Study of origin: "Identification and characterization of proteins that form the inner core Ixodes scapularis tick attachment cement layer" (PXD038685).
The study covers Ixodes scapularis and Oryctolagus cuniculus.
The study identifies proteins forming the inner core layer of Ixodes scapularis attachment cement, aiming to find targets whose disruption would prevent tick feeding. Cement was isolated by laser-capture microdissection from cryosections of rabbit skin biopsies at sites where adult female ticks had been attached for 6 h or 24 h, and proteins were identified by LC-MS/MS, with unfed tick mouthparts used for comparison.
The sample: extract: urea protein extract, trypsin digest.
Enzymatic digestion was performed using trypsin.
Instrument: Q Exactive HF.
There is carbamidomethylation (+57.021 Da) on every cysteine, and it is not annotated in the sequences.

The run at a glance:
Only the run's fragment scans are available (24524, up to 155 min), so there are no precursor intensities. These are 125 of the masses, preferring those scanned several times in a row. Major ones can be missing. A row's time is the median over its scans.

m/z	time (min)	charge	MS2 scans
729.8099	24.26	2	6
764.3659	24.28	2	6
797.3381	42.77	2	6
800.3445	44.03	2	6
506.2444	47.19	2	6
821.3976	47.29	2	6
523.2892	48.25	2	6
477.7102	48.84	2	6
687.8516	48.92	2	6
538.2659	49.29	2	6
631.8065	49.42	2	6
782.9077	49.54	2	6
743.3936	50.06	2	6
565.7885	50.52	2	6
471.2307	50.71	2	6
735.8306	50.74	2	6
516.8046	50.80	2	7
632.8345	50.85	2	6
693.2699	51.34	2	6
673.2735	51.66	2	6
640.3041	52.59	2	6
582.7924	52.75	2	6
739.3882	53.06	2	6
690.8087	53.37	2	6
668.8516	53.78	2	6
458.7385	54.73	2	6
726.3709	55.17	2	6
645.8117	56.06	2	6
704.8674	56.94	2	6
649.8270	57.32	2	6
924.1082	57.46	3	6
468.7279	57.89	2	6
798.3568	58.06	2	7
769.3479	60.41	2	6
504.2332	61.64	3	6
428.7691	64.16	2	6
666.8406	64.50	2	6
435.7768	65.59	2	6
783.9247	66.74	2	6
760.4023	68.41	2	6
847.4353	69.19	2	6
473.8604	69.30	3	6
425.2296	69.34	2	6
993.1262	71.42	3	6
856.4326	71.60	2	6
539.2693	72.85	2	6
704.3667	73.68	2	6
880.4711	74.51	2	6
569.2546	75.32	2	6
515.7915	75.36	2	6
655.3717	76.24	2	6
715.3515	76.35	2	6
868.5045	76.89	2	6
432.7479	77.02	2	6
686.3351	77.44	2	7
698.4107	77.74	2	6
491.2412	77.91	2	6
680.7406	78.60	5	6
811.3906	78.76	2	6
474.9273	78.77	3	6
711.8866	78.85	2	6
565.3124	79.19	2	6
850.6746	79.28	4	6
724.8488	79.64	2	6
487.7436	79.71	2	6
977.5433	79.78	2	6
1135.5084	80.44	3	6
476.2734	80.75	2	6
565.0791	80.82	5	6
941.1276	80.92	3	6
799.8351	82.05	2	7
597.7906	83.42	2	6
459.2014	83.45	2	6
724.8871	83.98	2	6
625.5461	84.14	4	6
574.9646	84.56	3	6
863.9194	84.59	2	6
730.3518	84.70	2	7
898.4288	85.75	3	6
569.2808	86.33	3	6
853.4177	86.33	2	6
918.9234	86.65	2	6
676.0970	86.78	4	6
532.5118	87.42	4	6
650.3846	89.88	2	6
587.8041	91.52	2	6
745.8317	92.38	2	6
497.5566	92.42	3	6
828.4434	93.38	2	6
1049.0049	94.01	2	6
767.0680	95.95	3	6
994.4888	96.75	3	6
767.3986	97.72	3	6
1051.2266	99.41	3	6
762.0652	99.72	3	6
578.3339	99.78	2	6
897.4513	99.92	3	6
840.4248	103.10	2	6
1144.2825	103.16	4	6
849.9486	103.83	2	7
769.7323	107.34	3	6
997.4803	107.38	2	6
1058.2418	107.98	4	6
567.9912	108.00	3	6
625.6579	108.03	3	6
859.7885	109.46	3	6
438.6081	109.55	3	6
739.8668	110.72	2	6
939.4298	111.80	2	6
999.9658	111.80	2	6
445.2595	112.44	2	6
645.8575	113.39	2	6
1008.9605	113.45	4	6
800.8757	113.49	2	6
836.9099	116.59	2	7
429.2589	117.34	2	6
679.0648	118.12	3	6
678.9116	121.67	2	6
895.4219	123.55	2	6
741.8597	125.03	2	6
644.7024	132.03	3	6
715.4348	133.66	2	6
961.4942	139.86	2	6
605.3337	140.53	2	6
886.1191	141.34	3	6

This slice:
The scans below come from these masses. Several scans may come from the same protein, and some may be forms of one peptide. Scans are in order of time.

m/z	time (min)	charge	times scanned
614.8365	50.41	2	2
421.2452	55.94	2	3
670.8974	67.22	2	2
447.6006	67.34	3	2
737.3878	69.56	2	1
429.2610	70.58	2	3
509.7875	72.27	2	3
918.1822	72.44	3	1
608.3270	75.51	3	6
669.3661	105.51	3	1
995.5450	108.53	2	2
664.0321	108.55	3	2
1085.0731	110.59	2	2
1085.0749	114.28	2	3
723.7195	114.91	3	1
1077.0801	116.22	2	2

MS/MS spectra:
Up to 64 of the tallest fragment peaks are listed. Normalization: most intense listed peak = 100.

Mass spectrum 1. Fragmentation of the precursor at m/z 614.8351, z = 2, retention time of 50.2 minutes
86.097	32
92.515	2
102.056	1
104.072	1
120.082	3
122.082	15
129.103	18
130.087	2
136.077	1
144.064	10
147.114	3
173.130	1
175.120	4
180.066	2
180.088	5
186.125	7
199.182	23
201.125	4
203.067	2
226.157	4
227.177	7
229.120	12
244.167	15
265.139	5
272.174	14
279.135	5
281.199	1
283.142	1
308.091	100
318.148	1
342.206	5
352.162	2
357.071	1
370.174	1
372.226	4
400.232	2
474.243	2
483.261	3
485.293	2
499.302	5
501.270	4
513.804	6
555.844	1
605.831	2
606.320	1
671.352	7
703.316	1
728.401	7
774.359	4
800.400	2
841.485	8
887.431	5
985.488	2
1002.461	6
Rank 1: SDGKLNLEGAPK, almost certain
Annotation: 86.097 (L/I immonium), 129.103 (y1-H2O), 244.167 (y2), 841.485 (y8), 728.401 (b7), 513.804 (y10^2), 226.157 (y2-H2O), 372.226 (y4), 501.270 (b5), 147.114 (y1), 483.261 (b5-H2O), 203.067 (b2), 605.831 (precursor-H2O^2), 485.293 (y9^2), 130.087 (y1-NH3), 606.320 (precursor-NH3^2), 370.174 (b4-H2O), 102.056 (E immonium)
Probably mixed in: VEIIANDQGNR/2 at m/z 614.82, with 175.120 (y1), 229.120 (b2), 342.206 (b3), 474.243 (y4), 703.316 (y6), 774.359 (y7)

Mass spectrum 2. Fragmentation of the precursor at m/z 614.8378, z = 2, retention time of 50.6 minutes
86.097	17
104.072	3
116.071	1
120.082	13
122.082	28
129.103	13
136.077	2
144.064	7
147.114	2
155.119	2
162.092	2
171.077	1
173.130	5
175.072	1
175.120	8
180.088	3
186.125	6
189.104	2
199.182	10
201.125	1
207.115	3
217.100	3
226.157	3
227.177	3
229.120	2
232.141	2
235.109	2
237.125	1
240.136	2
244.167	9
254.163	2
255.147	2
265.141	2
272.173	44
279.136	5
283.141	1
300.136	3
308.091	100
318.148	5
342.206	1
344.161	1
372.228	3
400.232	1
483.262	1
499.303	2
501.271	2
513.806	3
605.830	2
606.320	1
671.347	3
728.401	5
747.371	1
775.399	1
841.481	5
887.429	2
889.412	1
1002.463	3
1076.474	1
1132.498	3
The same precursor as scan 1 and at about the same time. Recurring here: that scan's b5, b7, y1, y2, y4, y8 and y10^2.
Rank 1: SDGKLNLEGAPK, highly likely
Annotation: 86.097 (L/I immonium), 129.103 (y1-H2O), 244.167 (y2), 841.481 (y8), 728.401 (b7), 513.806 (y10^2), 226.157 (y2-H2O), 372.228 (y4), 147.114 (y1), 501.271 (b5), 605.830 (precursor-H2O^2), 483.262 (b5-H2O), 606.320 (precursor-NH3^2), 175.072 (a2)

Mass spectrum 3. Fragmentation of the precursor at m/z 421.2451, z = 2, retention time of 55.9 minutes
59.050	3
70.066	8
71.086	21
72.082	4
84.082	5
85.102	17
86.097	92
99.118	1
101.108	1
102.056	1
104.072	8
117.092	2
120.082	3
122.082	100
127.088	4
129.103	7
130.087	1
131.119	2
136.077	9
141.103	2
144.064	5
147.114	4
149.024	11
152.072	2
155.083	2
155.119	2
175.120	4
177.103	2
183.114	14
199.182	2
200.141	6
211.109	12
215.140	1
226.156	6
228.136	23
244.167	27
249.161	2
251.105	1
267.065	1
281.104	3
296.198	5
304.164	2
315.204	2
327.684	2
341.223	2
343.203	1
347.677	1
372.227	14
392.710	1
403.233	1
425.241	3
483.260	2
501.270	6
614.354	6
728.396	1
Compared with scan 1, the neutral mass is about 387.18 Da lighter. Recurring here: that scan's y1, y2 and y4. Shifted by that mass: scan 1's b7 to 341.223 (b3 here).
Rank 1: LNLEGAPK, almost certain
Annotation: 86.097 (L/I immonium), 244.167 (y2), 228.136 (b2), 372.227 (y4), 211.109 (b2-NH3), 70.066 (P immonium), 129.103 (y1-H2O), 614.354 (y6), 200.141 (a2), 226.156 (y2-H2O), 501.270 (y5), 84.082 (K-NH3 immonium), 147.114 (y1), 315.204 (y3), 341.223 (b3), 483.260 (y5-H2O), 728.396 (y7), 102.056 (E immonium), 130.087 (y1-NH3), 101.108 (K immonium)

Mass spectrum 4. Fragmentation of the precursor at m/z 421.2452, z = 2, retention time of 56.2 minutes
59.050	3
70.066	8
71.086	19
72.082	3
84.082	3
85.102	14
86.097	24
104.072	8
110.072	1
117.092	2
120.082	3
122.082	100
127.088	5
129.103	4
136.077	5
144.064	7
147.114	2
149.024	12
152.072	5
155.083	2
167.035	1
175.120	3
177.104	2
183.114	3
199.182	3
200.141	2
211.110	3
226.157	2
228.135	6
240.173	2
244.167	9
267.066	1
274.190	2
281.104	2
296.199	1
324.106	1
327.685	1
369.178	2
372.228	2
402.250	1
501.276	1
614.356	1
Same precursor as scan 3 and at about the same time. The peaks in common include that scan's b2, y1, y2, y4, y5 and y6.
Rank 1: LNLEGAPK, almost certain
Annotation: 86.097 (L/I immonium), 244.167 (y2), 70.066 (P immonium), 228.135 (b2), 129.103 (y1-H2O), 84.082 (K-NH3 immonium), 211.110 (b2-NH3), 372.228 (y4), 226.157 (y2-H2O), 147.114 (y1), 200.141 (a2), 614.356 (y6), 501.276 (y5)

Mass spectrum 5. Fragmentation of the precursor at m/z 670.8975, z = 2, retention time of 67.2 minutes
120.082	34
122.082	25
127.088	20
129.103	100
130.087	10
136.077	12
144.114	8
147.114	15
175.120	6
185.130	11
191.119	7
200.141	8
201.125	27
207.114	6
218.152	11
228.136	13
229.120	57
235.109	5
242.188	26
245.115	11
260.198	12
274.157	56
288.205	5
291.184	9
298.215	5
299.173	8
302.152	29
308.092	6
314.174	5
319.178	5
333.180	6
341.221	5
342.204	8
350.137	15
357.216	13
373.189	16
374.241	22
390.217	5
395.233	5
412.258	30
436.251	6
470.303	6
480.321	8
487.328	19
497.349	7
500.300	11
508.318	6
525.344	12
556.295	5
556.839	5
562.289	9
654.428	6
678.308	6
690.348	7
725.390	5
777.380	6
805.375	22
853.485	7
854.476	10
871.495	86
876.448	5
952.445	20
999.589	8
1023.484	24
Rank 1: VEIKPTGEINLK, almost certain
Annotation: 129.103 (y1-H2O), 871.495 (y8), 229.120 (b2), 201.125 (a2), 242.188 (y2-H2O), 374.241 (y3), 487.328 (y4), 147.114 (y1), 357.216 (y3-NH3), 260.198 (y2), 500.300 (y9^2), 130.087 (y1-NH3), 854.476 (b8), 999.589 (y9), 342.204 (b3), 853.485 (y8-H2O), 470.303 (b4), 436.251 (y8^2), 341.221 (INL internal), 556.839 (y10^2)

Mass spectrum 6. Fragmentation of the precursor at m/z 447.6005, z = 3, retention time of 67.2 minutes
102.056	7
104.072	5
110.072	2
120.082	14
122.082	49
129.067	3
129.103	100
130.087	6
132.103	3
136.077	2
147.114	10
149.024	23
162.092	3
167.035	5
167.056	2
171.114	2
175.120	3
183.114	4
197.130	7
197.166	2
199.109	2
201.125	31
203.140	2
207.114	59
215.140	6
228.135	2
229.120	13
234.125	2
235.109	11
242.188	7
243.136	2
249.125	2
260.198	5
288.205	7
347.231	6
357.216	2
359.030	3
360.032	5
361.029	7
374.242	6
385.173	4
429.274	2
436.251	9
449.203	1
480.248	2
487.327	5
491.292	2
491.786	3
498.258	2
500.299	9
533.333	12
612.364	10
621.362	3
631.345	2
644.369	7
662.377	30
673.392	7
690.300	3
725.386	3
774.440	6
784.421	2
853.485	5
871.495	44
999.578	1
Same neutral mass as scan 5, in a different charge state and at about the same time. Shared peaks include scan 5's b2, y1, y2, y3, y4, y8, y8^2 and y9^2.
Rank 1: VEIKPTGEINLK, almost certain
Annotation: 129.103 (y1-H2O), 871.495 (y8), 201.125 (a2), 229.120 (b2), 147.114 (y1), 612.364 (y11-H2O^2), 436.251 (y8^2), 500.299 (y9^2), 242.188 (y2-H2O), 102.056 (E immonium), 673.392 (y6), 130.087 (y1-NH3), 774.440 (y7), 374.242 (y3), 487.327 (y4), 260.198 (y2), 853.485 (y8-H2O), 385.173 (PTGE internal), 491.786 (y9-NH3^2), 621.362 (y11^2), 357.216 (y3-NH3), 498.258 (PTGEI internal), 491.292 (y9-H2O^2)

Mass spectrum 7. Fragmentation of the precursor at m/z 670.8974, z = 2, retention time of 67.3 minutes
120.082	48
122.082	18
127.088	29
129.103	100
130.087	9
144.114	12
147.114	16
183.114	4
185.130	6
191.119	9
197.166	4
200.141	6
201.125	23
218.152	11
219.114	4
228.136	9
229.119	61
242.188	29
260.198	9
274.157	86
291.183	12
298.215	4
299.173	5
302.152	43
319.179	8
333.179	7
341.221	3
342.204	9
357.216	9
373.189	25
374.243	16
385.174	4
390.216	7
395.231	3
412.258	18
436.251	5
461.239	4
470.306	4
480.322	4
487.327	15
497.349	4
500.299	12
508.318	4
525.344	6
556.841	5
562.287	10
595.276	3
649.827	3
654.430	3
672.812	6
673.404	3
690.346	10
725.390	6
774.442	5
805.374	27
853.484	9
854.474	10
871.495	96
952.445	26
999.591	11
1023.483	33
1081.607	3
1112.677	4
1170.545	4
The same precursor as scan 5 and at about the same time. Recurring here: that scan's y2, y3, y4, y8, y8^2, y9, y9^2 and y10^2.
Rank 1: VEIKPTGEINLK, almost certain
Annotation: 129.103 (y1-H2O), 871.495 (y8), 229.119 (b2), 242.188 (y2-H2O), 201.125 (a2), 374.243 (y3), 147.114 (y1), 487.327 (y4), 500.299 (y9^2), 999.591 (y9), 854.474 (b8), 260.198 (y2), 342.204 (b3), 130.087 (y1-NH3), 853.484 (y8-H2O), 357.216 (y3-NH3), 556.841 (y10^2), 436.251 (y8^2), 774.442 (y7), 470.306 (b4), 1112.677 (y10), 385.174 (PTGE internal), 341.221 (INL internal), 1081.607 (b10)

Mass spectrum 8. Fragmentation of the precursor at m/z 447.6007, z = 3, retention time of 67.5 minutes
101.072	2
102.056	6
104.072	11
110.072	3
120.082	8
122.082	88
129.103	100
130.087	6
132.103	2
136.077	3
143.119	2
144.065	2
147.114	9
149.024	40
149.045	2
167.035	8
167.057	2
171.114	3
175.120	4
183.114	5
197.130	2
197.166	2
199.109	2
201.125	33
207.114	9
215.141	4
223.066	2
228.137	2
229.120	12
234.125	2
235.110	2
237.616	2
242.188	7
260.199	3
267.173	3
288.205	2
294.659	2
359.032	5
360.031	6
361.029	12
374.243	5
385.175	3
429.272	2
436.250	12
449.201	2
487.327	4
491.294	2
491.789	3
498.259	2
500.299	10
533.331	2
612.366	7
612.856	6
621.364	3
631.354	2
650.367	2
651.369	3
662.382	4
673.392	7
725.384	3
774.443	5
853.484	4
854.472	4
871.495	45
Same neutral mass as scan 7, at another charge and at about the same time. The peaks in common include scan 7's y1, y2, y3, y4, y7, y8, y8^2 and y9^2.
Rank 1: VEIKPTGEINLK, almost certain
Annotation: 129.103 (y1-H2O), 871.495 (y8), 201.125 (a2), 436.250 (y8^2), 229.120 (b2), 500.299 (y9^2), 147.114 (y1), 673.392 (y6), 242.188 (y2-H2O), 612.856 (y11-NH3^2), 130.087 (y1-NH3), 102.056 (E immonium), 374.243 (y3), 774.443 (y7), 487.327 (y4), 853.484 (y8-H2O), 854.472 (b8), 260.199 (y2), 491.789 (y9-NH3^2), 385.175 (PTGE internal), 621.364 (y11^2), 498.259 (PTGEI internal), 491.294 (y9-H2O^2)

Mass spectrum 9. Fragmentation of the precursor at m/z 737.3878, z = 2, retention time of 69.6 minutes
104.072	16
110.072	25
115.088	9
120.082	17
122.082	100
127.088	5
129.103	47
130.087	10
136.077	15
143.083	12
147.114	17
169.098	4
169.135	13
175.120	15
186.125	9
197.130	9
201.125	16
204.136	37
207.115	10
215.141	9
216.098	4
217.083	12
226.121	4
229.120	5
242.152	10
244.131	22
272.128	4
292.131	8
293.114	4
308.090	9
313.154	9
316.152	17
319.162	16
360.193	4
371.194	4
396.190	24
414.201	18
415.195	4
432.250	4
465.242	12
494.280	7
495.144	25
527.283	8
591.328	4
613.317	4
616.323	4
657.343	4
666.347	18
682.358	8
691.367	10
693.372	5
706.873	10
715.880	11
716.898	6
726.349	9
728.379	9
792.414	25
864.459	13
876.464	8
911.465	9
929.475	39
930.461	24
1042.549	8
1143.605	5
Rank 1: [Carbamyl]-VTSTIHTSTALDGK, highly likely
Annotation: 129.103 (y1-H2O), 929.475 (y9), 204.136 (y2), 792.414 (y8), 110.072 (H immonium), 244.131 (b2), 414.201 (b4-H2O), 666.347 (y13^2), 147.114 (y1), 319.162 (y3), 143.083 (b1), 465.242 (y9^2), 130.087 (y1-NH3), 691.367 (y7), 186.125 (y2-H2O), 728.379 (precursor-H2O^2), 115.088 (a1), 313.154 (b3-H2O), 911.465 (y9-H2O), 527.283 (b5-H2O), 682.358 (b6), 1143.605 (y11), 226.121 (b2-H2O), 432.250 (y4), 657.343 (y13-H2O^2)

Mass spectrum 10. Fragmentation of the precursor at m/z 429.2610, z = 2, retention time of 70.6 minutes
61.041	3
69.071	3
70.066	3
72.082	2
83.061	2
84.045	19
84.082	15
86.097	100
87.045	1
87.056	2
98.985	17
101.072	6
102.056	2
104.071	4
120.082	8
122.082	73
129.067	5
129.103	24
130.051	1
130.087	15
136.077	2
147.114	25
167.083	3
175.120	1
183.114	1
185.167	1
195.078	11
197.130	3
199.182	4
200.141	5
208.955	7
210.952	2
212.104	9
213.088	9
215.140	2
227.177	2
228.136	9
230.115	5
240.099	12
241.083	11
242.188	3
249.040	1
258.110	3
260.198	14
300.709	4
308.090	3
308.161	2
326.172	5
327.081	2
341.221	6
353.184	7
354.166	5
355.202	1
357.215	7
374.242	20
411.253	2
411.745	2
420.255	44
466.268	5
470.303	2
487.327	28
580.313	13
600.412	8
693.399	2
Rank 1: QEILNLK, almost certain
Annotation: 86.097 (L/I immonium), 420.255 (precursor-H2O^2), 487.327 (y4), 147.114 (y1), 129.103 (y1-H2O), 374.242 (y3), 84.045 (E-H2O immonium), 130.087 (y1-NH3), 84.082 (K-NH3 immonium), 260.198 (y2), 580.313 (b5-H2O), 240.099 (b2-H2O), 241.083 (b2-NH3), 228.136 (LN internal), 600.412 (y5), 353.184 (b3-H2O), 357.215 (y3-NH3), 101.072 (a1), 341.221 (ILN internal), 466.268 (b4-H2O), 354.166 (b3-NH3), 230.115 (a2), 200.141 (LN-CO internal), 300.709 (y5^2), 199.182 (IL-CO internal), 242.188 (y2-H2O), 258.110 (b2), 87.056 (N immonium), 693.399 (b6-H2O), 102.056 (E immonium), 470.303 (y4-NH3), 227.177 (IL internal)

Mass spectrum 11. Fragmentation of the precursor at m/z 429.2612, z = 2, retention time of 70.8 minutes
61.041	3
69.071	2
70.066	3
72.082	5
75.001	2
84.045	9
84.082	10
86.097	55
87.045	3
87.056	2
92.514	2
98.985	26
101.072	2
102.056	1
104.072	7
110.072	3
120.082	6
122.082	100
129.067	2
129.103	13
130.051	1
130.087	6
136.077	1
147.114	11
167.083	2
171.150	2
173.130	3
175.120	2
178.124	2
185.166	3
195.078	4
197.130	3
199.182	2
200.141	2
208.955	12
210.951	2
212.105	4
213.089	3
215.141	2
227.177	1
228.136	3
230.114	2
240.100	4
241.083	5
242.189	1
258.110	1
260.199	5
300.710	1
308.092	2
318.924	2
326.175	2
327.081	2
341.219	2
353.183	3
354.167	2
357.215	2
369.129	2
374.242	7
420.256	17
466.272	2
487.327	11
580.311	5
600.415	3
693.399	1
Same precursor as scan 10 and at about the same time. The peaks in common include that scan's b2, y1, y2, y3, y4, y5 and y5^2.
Rank 1: QEILNLK, almost certain
Annotation: 86.097 (L/I immonium), 420.256 (precursor-H2O^2), 129.103 (y1-H2O), 487.327 (y4), 147.114 (y1), 84.082 (K-NH3 immonium), 84.045 (E-H2O immonium), 374.242 (y3), 130.087 (y1-NH3), 260.199 (y2), 580.311 (b5-H2O), 241.083 (b2-NH3), 240.100 (b2-H2O), 600.415 (y5), 353.183 (b3-H2O), 357.215 (y3-NH3), 101.072 (a1), 230.114 (a2), 354.167 (b3-NH3), 341.219 (ILN internal), 466.272 (b4-H2O), 87.056 (N immonium), 102.056 (E immonium), 300.710 (y5^2), 258.110 (b2), 693.399 (b6-H2O), 242.189 (y2-H2O)

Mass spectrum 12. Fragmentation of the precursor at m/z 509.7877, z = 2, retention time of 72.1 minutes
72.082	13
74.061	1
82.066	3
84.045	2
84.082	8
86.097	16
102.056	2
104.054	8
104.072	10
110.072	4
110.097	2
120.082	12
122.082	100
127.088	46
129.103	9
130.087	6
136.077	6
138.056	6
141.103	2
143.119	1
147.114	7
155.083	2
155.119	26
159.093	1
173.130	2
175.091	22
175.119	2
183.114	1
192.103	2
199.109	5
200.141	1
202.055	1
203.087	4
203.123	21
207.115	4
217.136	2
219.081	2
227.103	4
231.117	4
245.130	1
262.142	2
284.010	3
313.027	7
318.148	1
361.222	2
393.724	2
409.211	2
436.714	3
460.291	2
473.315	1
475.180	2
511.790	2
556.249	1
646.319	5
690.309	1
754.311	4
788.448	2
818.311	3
Rank 1: VMSIDVGVAK, highly likely
Annotation: 203.123 (a2), 86.097 (L/I immonium), 72.082 (V immonium), 129.103 (y1-H2O), 84.082 (K-NH3 immonium), 104.054 (M immonium), 147.114 (y1), 130.087 (y1-NH3), 231.117 (b2), 788.448 (y8), 473.315 (y5), 200.141 (y2-H2O), 318.148 (b3)

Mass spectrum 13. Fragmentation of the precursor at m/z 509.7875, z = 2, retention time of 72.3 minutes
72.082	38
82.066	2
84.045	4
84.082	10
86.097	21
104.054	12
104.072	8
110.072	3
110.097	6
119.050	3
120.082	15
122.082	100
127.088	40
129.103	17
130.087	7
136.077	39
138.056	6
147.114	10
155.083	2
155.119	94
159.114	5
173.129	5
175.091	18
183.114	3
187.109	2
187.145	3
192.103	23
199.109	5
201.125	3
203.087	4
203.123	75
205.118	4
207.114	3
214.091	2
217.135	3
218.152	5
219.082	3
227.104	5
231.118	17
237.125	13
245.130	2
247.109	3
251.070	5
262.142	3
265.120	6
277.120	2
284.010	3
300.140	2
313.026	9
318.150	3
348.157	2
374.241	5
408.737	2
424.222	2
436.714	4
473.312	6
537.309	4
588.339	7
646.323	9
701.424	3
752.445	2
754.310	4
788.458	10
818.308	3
The same precursor as scan 12 and at about the same time. Recurring here: scan 12's b2, b3, y1, y5 and y8.
Rank 1: VMSIDVGVAK, almost certain
Annotation: 203.123 (a2), 72.082 (V immonium), 86.097 (L/I immonium), 129.103 (y1-H2O), 231.118 (b2), 104.054 (M immonium), 84.082 (K-NH3 immonium), 147.114 (y1), 788.458 (y8), 588.339 (y6), 130.087 (y1-NH3), 473.312 (y5), 218.152 (y2), 374.241 (y4), 318.150 (b3), 201.125 (y2-NH3), 701.424 (y7), 300.140 (b3-H2O)

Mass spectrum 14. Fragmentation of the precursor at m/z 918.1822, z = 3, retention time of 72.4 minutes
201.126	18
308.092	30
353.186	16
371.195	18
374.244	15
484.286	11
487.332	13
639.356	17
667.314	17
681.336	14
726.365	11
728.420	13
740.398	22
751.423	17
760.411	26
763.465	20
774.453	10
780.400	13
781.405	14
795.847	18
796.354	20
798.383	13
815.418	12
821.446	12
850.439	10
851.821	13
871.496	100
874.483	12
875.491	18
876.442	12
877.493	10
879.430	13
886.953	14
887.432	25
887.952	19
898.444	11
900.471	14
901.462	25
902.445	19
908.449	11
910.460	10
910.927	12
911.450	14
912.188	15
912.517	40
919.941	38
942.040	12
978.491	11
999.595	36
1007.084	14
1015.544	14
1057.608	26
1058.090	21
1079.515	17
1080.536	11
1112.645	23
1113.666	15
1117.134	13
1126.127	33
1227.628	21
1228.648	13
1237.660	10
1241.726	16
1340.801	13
Relative to scan 5, this peptide measures about 1411.74 Da heavier. The peaks in common include scan 5's y3, y4, y8 and y9.
Rank 1: VTSTIHTSTALDGKVEIKPTGEINLK, almost certain
Annotation: 871.496 (y8), 912.517 (precursor-NH3^3), 999.595 (y9), 1126.127 (y21^2), 1057.608 (y20^2), 740.398 (b7), 1227.628 (b12), 763.465 (y14^2), 201.126 (b2), 371.195 (b4-H2O), 639.356 (b6), 1241.726 (y11), 912.188 (precursor-H2O^3), 374.244 (y3), 1007.084 (y19^2), 1340.801 (y12), 487.332 (y4), 1117.134 (y21-H2O^2), 484.286 (b5-H2O), 910.460 (b9-H2O), 774.453 (y7), 877.493 (y16^2)

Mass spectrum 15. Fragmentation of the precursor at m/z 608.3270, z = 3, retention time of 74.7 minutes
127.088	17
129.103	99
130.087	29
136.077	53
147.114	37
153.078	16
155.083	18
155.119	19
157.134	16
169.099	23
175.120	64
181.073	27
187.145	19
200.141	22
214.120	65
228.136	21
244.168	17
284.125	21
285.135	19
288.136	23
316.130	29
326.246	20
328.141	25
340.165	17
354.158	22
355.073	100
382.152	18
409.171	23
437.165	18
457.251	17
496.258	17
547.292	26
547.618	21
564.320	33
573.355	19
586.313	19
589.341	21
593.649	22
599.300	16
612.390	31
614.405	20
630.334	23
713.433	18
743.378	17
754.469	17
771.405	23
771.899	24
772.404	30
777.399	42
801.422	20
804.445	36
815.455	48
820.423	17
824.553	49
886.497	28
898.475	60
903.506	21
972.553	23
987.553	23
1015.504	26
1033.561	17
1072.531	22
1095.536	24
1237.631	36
Rank 1: VNIMKPNQPSGSIYFK, highly likely
Annotation: 129.103 (y1-H2O), 214.120 (b2), 898.475 (y8), 136.077 (Y immonium), 147.114 (y1), 1237.631 (y11), 130.087 (y1-NH3), 801.422 (y7), 457.251 (y3)

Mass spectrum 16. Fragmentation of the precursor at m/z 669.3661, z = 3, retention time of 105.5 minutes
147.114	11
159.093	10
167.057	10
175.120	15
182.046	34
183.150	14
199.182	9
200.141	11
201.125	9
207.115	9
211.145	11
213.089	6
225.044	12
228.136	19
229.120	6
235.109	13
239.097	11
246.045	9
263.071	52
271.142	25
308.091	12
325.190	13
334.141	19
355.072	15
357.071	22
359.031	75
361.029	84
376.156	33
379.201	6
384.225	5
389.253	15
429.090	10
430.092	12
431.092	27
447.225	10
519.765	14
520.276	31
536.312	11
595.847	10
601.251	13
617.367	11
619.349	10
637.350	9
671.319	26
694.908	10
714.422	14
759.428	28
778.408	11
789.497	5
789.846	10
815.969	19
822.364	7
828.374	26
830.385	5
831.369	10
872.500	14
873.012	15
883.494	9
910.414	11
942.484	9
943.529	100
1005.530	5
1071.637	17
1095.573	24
Rank 1: DM[Oxidation]LIEGFIKPSAAIDLTR, almost certain
Annotation: 943.529 (y9), 263.071 (b2), 376.156 (b3), 759.428 (y7), 334.141 (EGF internal), 815.969 (y15^2), 1071.637 (y10), 389.253 (y3), 175.120 (y1), 872.500 (y16^2), 617.367 (y5), 536.312 (y10^2), 447.225 (IEGF internal), 694.908 (y13^2), 822.364 (b7), 384.225 (KPSA internal)

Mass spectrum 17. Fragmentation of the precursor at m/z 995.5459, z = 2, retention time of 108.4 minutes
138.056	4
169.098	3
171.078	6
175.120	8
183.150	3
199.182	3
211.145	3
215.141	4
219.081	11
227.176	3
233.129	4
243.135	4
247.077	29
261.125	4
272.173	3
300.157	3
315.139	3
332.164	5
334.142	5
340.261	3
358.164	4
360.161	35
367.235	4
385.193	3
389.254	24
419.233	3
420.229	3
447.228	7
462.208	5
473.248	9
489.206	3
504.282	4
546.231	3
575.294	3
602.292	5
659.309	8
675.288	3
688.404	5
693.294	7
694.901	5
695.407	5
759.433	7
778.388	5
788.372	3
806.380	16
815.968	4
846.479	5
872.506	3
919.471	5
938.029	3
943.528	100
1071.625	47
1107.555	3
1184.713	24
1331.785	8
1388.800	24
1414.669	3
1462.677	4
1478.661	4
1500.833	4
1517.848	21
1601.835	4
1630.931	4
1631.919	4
Relative to scan 16, this peptide measures about 16.00 Da lighter. Shared peaks include that scan's y1, y3, y9, y10, y13^2, y15^2 and y16^2. Moved by the same mass: that scan's b2 to 247.077, b3 to 360.161, b7 to 806.380.
Rank 1: DMLIEGFIKPSAAIDLTR, almost certain
Annotation: 943.528 (y9), 1071.625 (y10), 360.161 (b3), 247.077 (b2), 1184.713 (y11), 389.254 (y3), 1388.800 (y13), 1517.848 (y14), 806.380 (b7), 219.081 (a2), 473.248 (b4), 1331.785 (y12), 175.120 (y1), 659.309 (b6), 447.228 (IEGF internal), 919.471 (b8), 334.142 (EGF internal), 778.388 (a7), 688.404 (y6), 602.292 (b5), 695.407 (y13^2 M+1), 694.901 (y13^2), 332.164 (a3), 846.479 (y8), 815.968 (y15^2), 1601.835 (b15), 215.141 (LT internal), 243.135 (IE internal), 504.282 (y4), 1630.931 (y15), 938.029 (y17^2), 788.372 (b7-H2O), 300.157 (IEG internal), 227.176 (LI internal), 872.506 (y16^2), 199.182 (LI-CO internal)

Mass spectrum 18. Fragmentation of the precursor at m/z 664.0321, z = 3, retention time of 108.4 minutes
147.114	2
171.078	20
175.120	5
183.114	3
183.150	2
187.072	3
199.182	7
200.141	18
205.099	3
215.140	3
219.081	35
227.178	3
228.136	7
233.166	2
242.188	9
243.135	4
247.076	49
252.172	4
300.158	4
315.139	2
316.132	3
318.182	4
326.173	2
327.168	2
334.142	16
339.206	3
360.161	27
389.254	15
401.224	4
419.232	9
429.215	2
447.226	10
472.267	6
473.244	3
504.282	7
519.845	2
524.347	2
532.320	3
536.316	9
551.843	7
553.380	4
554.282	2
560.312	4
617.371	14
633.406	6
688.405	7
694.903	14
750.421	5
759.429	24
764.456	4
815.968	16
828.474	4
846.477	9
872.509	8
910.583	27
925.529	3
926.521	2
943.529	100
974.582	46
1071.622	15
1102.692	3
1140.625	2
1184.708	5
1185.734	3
The same neutral mass as scan 17, at another charge and at about the same time. The peaks in common include scan 17's y6, y8, y9, y10, y11, y13^2, y15^2 and y16^2.
Rank 1: DMLIEGFIKPSAAIDLTR, almost certain
Annotation: 943.529 (y9), 247.076 (b2), 219.081 (a2), 360.161 (b3), 815.968 (y15^2), 334.142 (EGF internal), 389.254 (y3), 1071.622 (y10), 694.903 (y13^2), 617.371 (y5), 447.226 (IEGF internal), 242.188 (IK internal), 536.316 (y10^2), 846.477 (y8), 872.509 (y16^2), 504.282 (y4), 199.182 (LI-CO internal), 688.405 (y6), 472.267 (y9^2), 175.120 (y1), 750.421 (y14-H2O^2), 1184.708 (y11), 300.158 (IEG internal), 243.135 (IE internal), 318.182 (GFI internal), 227.178 (LI internal), 187.072 (EG internal), 205.099 (GF internal), 473.244 (b4), 316.132 (EGF-H2O internal), 215.140 (LT internal), 327.168 (PSAA internal)

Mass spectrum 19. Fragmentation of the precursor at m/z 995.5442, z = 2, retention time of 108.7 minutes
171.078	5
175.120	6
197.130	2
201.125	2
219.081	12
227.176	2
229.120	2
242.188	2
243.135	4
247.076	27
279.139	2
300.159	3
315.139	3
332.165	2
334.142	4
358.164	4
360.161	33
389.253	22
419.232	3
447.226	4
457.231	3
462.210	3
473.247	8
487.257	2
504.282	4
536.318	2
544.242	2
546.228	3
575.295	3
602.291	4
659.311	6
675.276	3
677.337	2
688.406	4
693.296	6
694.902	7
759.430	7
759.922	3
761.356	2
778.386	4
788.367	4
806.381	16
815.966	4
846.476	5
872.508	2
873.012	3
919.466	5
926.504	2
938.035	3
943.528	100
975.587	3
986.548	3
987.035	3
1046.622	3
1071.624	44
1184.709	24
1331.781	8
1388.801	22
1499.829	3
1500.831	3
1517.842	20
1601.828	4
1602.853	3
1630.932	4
Same neutral mass as scan 18, at another charge and at about the same time. The peaks in common include that scan's y8, y9, y10, y10^2, y11, y13^2, y15^2 and y16^2.
Rank 1: DMLIEGFIKPSAAIDLTR, almost certain
Annotation: 943.528 (y9), 1071.624 (y10), 360.161 (b3), 247.076 (b2), 1184.709 (y11), 389.253 (y3), 1388.801 (y13), 1517.842 (y14), 806.381 (b7), 219.081 (a2), 473.247 (b4), 1331.781 (y12), 694.902 (y13^2), 659.311 (b6), 175.120 (y1), 919.466 (b8), 846.476 (y8), 447.226 (IEGF internal), 334.142 (EGF internal), 778.386 (a7), 688.406 (y6), 1630.932 (y15), 243.135 (IE internal), 788.367 (b7-H2O), 504.282 (y4), 602.291 (b5), 815.966 (y15^2), 1601.828 (b15), 300.159 (IEG internal), 1500.831 (y14-NH3), 987.035 (precursor-NH3^2), 1499.829 (y14-H2O), 938.035 (y17^2), 873.012 (y16^2 M+1), 986.548 (precursor-H2O^2), 332.165 (a3), 242.188 (IK internal), 201.125 (ID-CO internal), 872.508 (y16^2), 487.257 (y4-NH3), 227.176 (LI internal), 926.504 (y9-NH3), 536.318 (y10^2), 229.120 (ID internal)

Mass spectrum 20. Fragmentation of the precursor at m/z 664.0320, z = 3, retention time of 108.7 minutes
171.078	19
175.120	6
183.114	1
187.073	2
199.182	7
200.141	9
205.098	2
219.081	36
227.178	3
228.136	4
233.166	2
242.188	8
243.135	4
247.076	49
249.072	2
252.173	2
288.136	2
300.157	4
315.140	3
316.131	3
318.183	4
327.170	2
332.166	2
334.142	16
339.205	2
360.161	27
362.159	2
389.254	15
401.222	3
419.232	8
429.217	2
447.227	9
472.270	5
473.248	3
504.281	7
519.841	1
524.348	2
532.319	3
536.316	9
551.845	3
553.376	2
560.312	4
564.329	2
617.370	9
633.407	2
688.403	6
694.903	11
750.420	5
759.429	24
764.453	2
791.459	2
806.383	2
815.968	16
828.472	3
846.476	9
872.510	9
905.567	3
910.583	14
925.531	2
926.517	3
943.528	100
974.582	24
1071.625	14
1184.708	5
Same precursor as scan 18 and at about the same time. Shared peaks include scan 18's y9, y9^2, y10, y10^2, y11, y13^2, y15^2 and y16^2.
Rank 1: DMLIEGFIKPSAAIDLTR, almost certain
Annotation: 943.528 (y9), 247.076 (b2), 219.081 (a2), 360.161 (b3), 815.968 (y15^2), 334.142 (EGF internal), 389.254 (y3), 1071.625 (y10), 694.903 (y13^2), 536.316 (y10^2), 617.370 (y5), 872.510 (y16^2), 846.476 (y8), 447.227 (IEGF internal), 242.188 (IK internal), 504.281 (y4), 199.182 (LI-CO internal), 688.403 (y6), 175.120 (y1), 472.270 (y9^2), 1184.708 (y11), 750.420 (y14-H2O^2), 243.135 (IE internal), 318.183 (GFI internal), 300.157 (IEG internal), 473.248 (b4), 227.178 (LI internal), 828.472 (y8-H2O), 316.131 (EGF-H2O internal), 187.073 (EG internal), 205.098 (GF internal), 806.383 (b7), 327.170 (PSAA internal), 332.166 (a3)

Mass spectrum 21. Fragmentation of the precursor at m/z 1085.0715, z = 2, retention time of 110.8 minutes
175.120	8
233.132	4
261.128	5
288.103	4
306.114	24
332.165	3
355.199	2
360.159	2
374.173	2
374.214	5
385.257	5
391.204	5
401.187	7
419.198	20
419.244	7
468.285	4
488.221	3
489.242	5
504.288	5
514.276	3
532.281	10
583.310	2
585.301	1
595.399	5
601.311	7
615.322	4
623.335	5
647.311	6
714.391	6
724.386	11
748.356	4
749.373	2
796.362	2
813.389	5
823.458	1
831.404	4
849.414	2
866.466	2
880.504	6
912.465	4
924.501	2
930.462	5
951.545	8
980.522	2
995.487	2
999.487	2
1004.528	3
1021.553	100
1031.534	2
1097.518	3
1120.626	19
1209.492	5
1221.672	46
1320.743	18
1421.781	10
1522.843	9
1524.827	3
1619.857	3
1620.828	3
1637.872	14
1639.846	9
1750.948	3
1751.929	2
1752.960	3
Rank 1: SAM[Oxidation]LIDTTVTVPTVTGFPFR, almost certain
Annotation: 1021.553 (y9), 1221.672 (y11), 306.114 (b3), 419.198 (b4), 1120.626 (y10), 1320.743 (y12), 1637.872 (y15), 724.386 (y6), 1421.781 (y13), 532.281 (b5), 1522.843 (y14), 175.120 (y1), 401.187 (b4-H2O), 419.244 (y3), 647.311 (b6), 930.462 (b9-H2O), 261.128 (M[Oxidation]L internal), 391.204 (a4), 504.288 (a5), 623.335 (y5), 489.242 (M[Oxidation]LID internal), 374.214 (M[Oxidation]LI internal), 831.404 (b8-H2O), 233.132 (M[Oxidation]L-CO internal), 468.285 (b5-CH4SO), 748.356 (b7), 288.103 (b3-H2O), 1750.948 (y16), 332.165 (AM[Oxidation]L internal), 1620.828 (y15-NH3), 514.276 (b5-H2O), 1619.857 (y15-H2O), 1004.528 (y9-NH3), 924.501 (y8), 355.199 (b4-CH4SO), 849.414 (b8), 583.310 (b6-CH4SO), 823.458 (y7)

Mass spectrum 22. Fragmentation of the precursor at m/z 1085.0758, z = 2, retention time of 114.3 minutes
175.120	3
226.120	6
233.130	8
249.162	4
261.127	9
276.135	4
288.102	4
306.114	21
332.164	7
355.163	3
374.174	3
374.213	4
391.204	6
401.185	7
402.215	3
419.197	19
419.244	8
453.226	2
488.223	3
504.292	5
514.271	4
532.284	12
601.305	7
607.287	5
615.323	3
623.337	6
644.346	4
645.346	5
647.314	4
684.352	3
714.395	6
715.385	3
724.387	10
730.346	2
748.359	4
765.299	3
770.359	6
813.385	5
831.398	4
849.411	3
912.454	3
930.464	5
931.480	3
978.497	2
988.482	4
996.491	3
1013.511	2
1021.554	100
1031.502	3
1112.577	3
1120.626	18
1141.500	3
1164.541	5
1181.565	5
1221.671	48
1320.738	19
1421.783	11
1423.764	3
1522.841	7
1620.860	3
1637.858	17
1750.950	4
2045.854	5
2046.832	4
Same precursor as scan 21, but 4 min later. Shared peaks include that scan's y9, y10, y11, y12, y13, y14, y15 and y16.
Rank 1: SAM[Oxidation]LIDTTVTVPTVTGFPFR, almost certain
Annotation: 1021.554 (y9), 1221.671 (y11), 306.114 (b3), 1320.738 (y12), 419.197 (b4), 1120.626 (y10), 1637.858 (y15), 532.284 (b5), 1421.783 (y13), 724.387 (y6), 261.127 (M[Oxidation]L internal), 419.244 (y3), 332.164 (AM[Oxidation]L internal), 1522.841 (y14), 401.185 (b4-H2O), 391.204 (a4), 623.337 (y5), 930.464 (b9-H2O), 504.292 (a5), 647.314 (b6), 514.271 (b5-H2O), 1750.950 (y16), 831.398 (b8-H2O), 288.102 (b3-H2O), 748.359 (b7), 374.213 (M[Oxidation]LI internal), 402.215 (y3-NH3), 175.120 (y1), 1620.860 (y15-NH3), 849.411 (b8), 1031.502 (b10-H2O), 730.346 (b7-H2O)

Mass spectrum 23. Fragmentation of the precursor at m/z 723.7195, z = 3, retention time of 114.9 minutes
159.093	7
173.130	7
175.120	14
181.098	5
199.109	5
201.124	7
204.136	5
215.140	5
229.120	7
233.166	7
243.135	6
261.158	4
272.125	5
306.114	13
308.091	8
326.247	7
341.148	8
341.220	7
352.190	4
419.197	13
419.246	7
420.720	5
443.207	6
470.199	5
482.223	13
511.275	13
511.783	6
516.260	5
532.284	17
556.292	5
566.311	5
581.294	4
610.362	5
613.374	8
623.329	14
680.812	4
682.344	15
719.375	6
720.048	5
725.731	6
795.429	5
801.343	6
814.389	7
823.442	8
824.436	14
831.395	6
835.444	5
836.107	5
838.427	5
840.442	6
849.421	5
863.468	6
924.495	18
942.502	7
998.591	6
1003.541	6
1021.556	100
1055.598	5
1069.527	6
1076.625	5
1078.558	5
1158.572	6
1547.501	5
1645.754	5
The same neutral mass as scan 22, at another charge. Recurring here: scan 22's b3, b4, b5, y1, y3, y5 and y9.
Rank 1: SAM[Oxidation]LIDTTVTVPTVTGFPFR, almost certain
Annotation: 1021.556 (y9), 924.495 (y8), 532.284 (b5), 623.329 (y5), 175.120 (y1), 306.114 (b3), 511.275 (y9^2), 419.197 (b4), 823.442 (y7), 229.120 (ID internal), 173.130 (TV-CO internal), 419.246 (y3), 201.124 (TV internal), 1003.541 (y9-H2O), 831.395 (b8-H2O), 181.098 (PT-H2O internal), 199.109 (PT internal), 566.311 (y4)

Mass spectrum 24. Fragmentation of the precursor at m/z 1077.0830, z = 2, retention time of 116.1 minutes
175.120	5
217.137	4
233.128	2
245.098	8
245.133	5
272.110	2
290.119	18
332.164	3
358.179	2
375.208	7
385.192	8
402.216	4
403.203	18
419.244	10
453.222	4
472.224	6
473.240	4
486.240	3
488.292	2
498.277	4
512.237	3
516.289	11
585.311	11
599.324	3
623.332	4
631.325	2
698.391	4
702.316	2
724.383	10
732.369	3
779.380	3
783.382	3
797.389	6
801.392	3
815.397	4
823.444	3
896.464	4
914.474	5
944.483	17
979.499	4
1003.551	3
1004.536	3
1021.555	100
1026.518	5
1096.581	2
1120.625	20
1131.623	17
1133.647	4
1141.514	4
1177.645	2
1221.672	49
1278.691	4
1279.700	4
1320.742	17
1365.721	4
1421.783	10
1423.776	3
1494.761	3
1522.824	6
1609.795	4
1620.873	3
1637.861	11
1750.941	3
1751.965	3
Compared with scan 21, this peptide measures about 15.98 Da lighter. The peaks in common include scan 21's y9, y10, y11, y12, y13, y14, y15 and y16. Shifted by that mass: scan 21's b7 to 732.369.
Rank 1: SAMLIDTTVTVPTVTGFPFR, highly likely
Annotation: 1021.555 (y9), 1221.672 (y11), 1120.625 (y10), 403.203 (b4), 290.119 (b3), 1320.742 (y12), 1637.861 (y15), 516.289 (b5), 724.383 (y6), 1421.783 (y13), 419.244 (y3), 385.192 (b4-H2O), 375.208 (a4), 1522.824 (y14), 245.133 (ML internal), 175.120 (y1), 914.474 (b9-H2O), 815.397 (b8-H2O), 217.137 (ML-CO internal), 498.277 (b5-H2O), 402.216 (y3-NH3), 623.332 (y5), 732.369 (b7), 1004.536 (y9-NH3), 1750.941 (y16), 823.444 (y7), 1003.551 (y9-H2O), 488.292 (a5), 272.110 (b3-H2O)

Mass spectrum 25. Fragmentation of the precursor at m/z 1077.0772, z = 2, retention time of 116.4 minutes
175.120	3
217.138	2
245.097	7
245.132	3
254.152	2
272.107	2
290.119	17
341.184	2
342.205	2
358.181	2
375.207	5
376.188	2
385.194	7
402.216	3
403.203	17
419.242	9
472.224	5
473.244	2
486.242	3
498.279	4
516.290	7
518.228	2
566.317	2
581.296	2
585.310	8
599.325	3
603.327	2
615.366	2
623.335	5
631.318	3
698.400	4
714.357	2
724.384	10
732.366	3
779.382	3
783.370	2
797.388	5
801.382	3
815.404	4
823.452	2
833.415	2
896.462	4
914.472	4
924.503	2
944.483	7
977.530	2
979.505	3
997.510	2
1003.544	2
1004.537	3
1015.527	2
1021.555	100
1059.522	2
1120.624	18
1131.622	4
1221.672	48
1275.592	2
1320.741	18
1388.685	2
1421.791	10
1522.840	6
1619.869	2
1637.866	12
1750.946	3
Same precursor as scan 24 and at about the same time. Recurring here: scan 24's y9, y10, y11, y12, y13, y14, y15 and y16.
Rank 1: SAMLIDTTVTVPTVTGFPFR, almost certain
Annotation: 1021.555 (y9), 1221.672 (y11), 1320.741 (y12), 1120.624 (y10), 403.203 (b4), 290.119 (b3), 1637.866 (y15), 1421.791 (y13), 724.384 (y6), 419.242 (y3), 516.290 (b5), 385.194 (b4-H2O), 1522.840 (y14), 623.335 (y5), 375.207 (a4), 914.472 (b9-H2O), 815.404 (b8-H2O), 498.279 (b5-H2O), 1750.946 (y16), 245.132 (ML internal), 631.318 (b6), 732.366 (b7), 1004.537 (y9-NH3), 402.216 (y3-NH3), 175.120 (y1), 473.244 (MLID internal), 1015.527 (b10-H2O), 342.205 (LID internal), 217.138 (ML-CO internal), 1619.869 (y15-H2O), 714.357 (b7-H2O), 272.107 (b3-H2O), 823.452 (y7), 833.415 (b8), 1003.544 (y9-H2O), 924.503 (y8), 566.317 (y4)

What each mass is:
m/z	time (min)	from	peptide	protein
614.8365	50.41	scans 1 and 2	SDGKLNLEGAPK	Vitellogenin domain-containing protein (B7PH02)
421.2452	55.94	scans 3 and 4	LNLEGAPK	Vitellogenin domain-containing protein (B7PH02)
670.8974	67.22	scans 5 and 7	VEIKPTGEINLK	Vitellogenin domain-containing protein (B7PH02)
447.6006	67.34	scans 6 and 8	VEIKPTGEINLK	Vitellogenin domain-containing protein (B7PH02)
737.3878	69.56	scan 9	[Carbamyl]-VTSTIHTSTALDGK	Vitellogenin domain-containing protein (B7PH02)
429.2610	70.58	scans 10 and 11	QEILNLK	Vitellogenin domain-containing protein (B7PH02)
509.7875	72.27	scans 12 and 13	VMSIDVGVAK	Vitellogenin domain-containing protein (B7PH02)
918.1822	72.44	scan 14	VTSTIHTSTALDGKVEIKPTGEINLK	Vitellogenin domain-containing protein (B7PH02)
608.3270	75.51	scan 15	VNIMKPNQPSGSIYFK	Vitellogenin domain-containing protein (B7PH02)
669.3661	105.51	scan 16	DM[Oxidation]LIEGFIKPSAAIDLTR	Vitellogenin domain-containing protein (B7PH02)
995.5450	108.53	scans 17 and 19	DMLIEGFIKPSAAIDLTR	Vitellogenin domain-containing protein (B7PH02)
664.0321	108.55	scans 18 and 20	DMLIEGFIKPSAAIDLTR	Vitellogenin domain-containing protein (B7PH02)
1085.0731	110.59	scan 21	SAM[Oxidation]LIDTTVTVPTVTGFPFR	Vitellogenin domain-containing protein (B7PH02)
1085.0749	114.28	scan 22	SAM[Oxidation]LIDTTVTVPTVTGFPFR	Vitellogenin domain-containing protein (B7PH02)
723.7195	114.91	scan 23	SAM[Oxidation]LIDTTVTVPTVTGFPFR	Vitellogenin domain-containing protein (B7PH02)
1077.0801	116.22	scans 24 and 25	SAMLIDTTVTVPTVTGFPFR	Vitellogenin domain-containing protein (B7PH02)

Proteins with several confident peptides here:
- Scans 1, 2, 3, 4, 5, 6, 7, 8, 9, 10, 11, 12, 13, 14, 15, 16, 17, 18, 19, 20, 21, 22, 23, 24 and 25: 10 peptides of Vitellogenin domain-containing protein (IscW_ISCW004526, B7PH02). These scans cover residues 617-632, 673-692, 705-744, 749-774 and 782-788 of its 788 residues.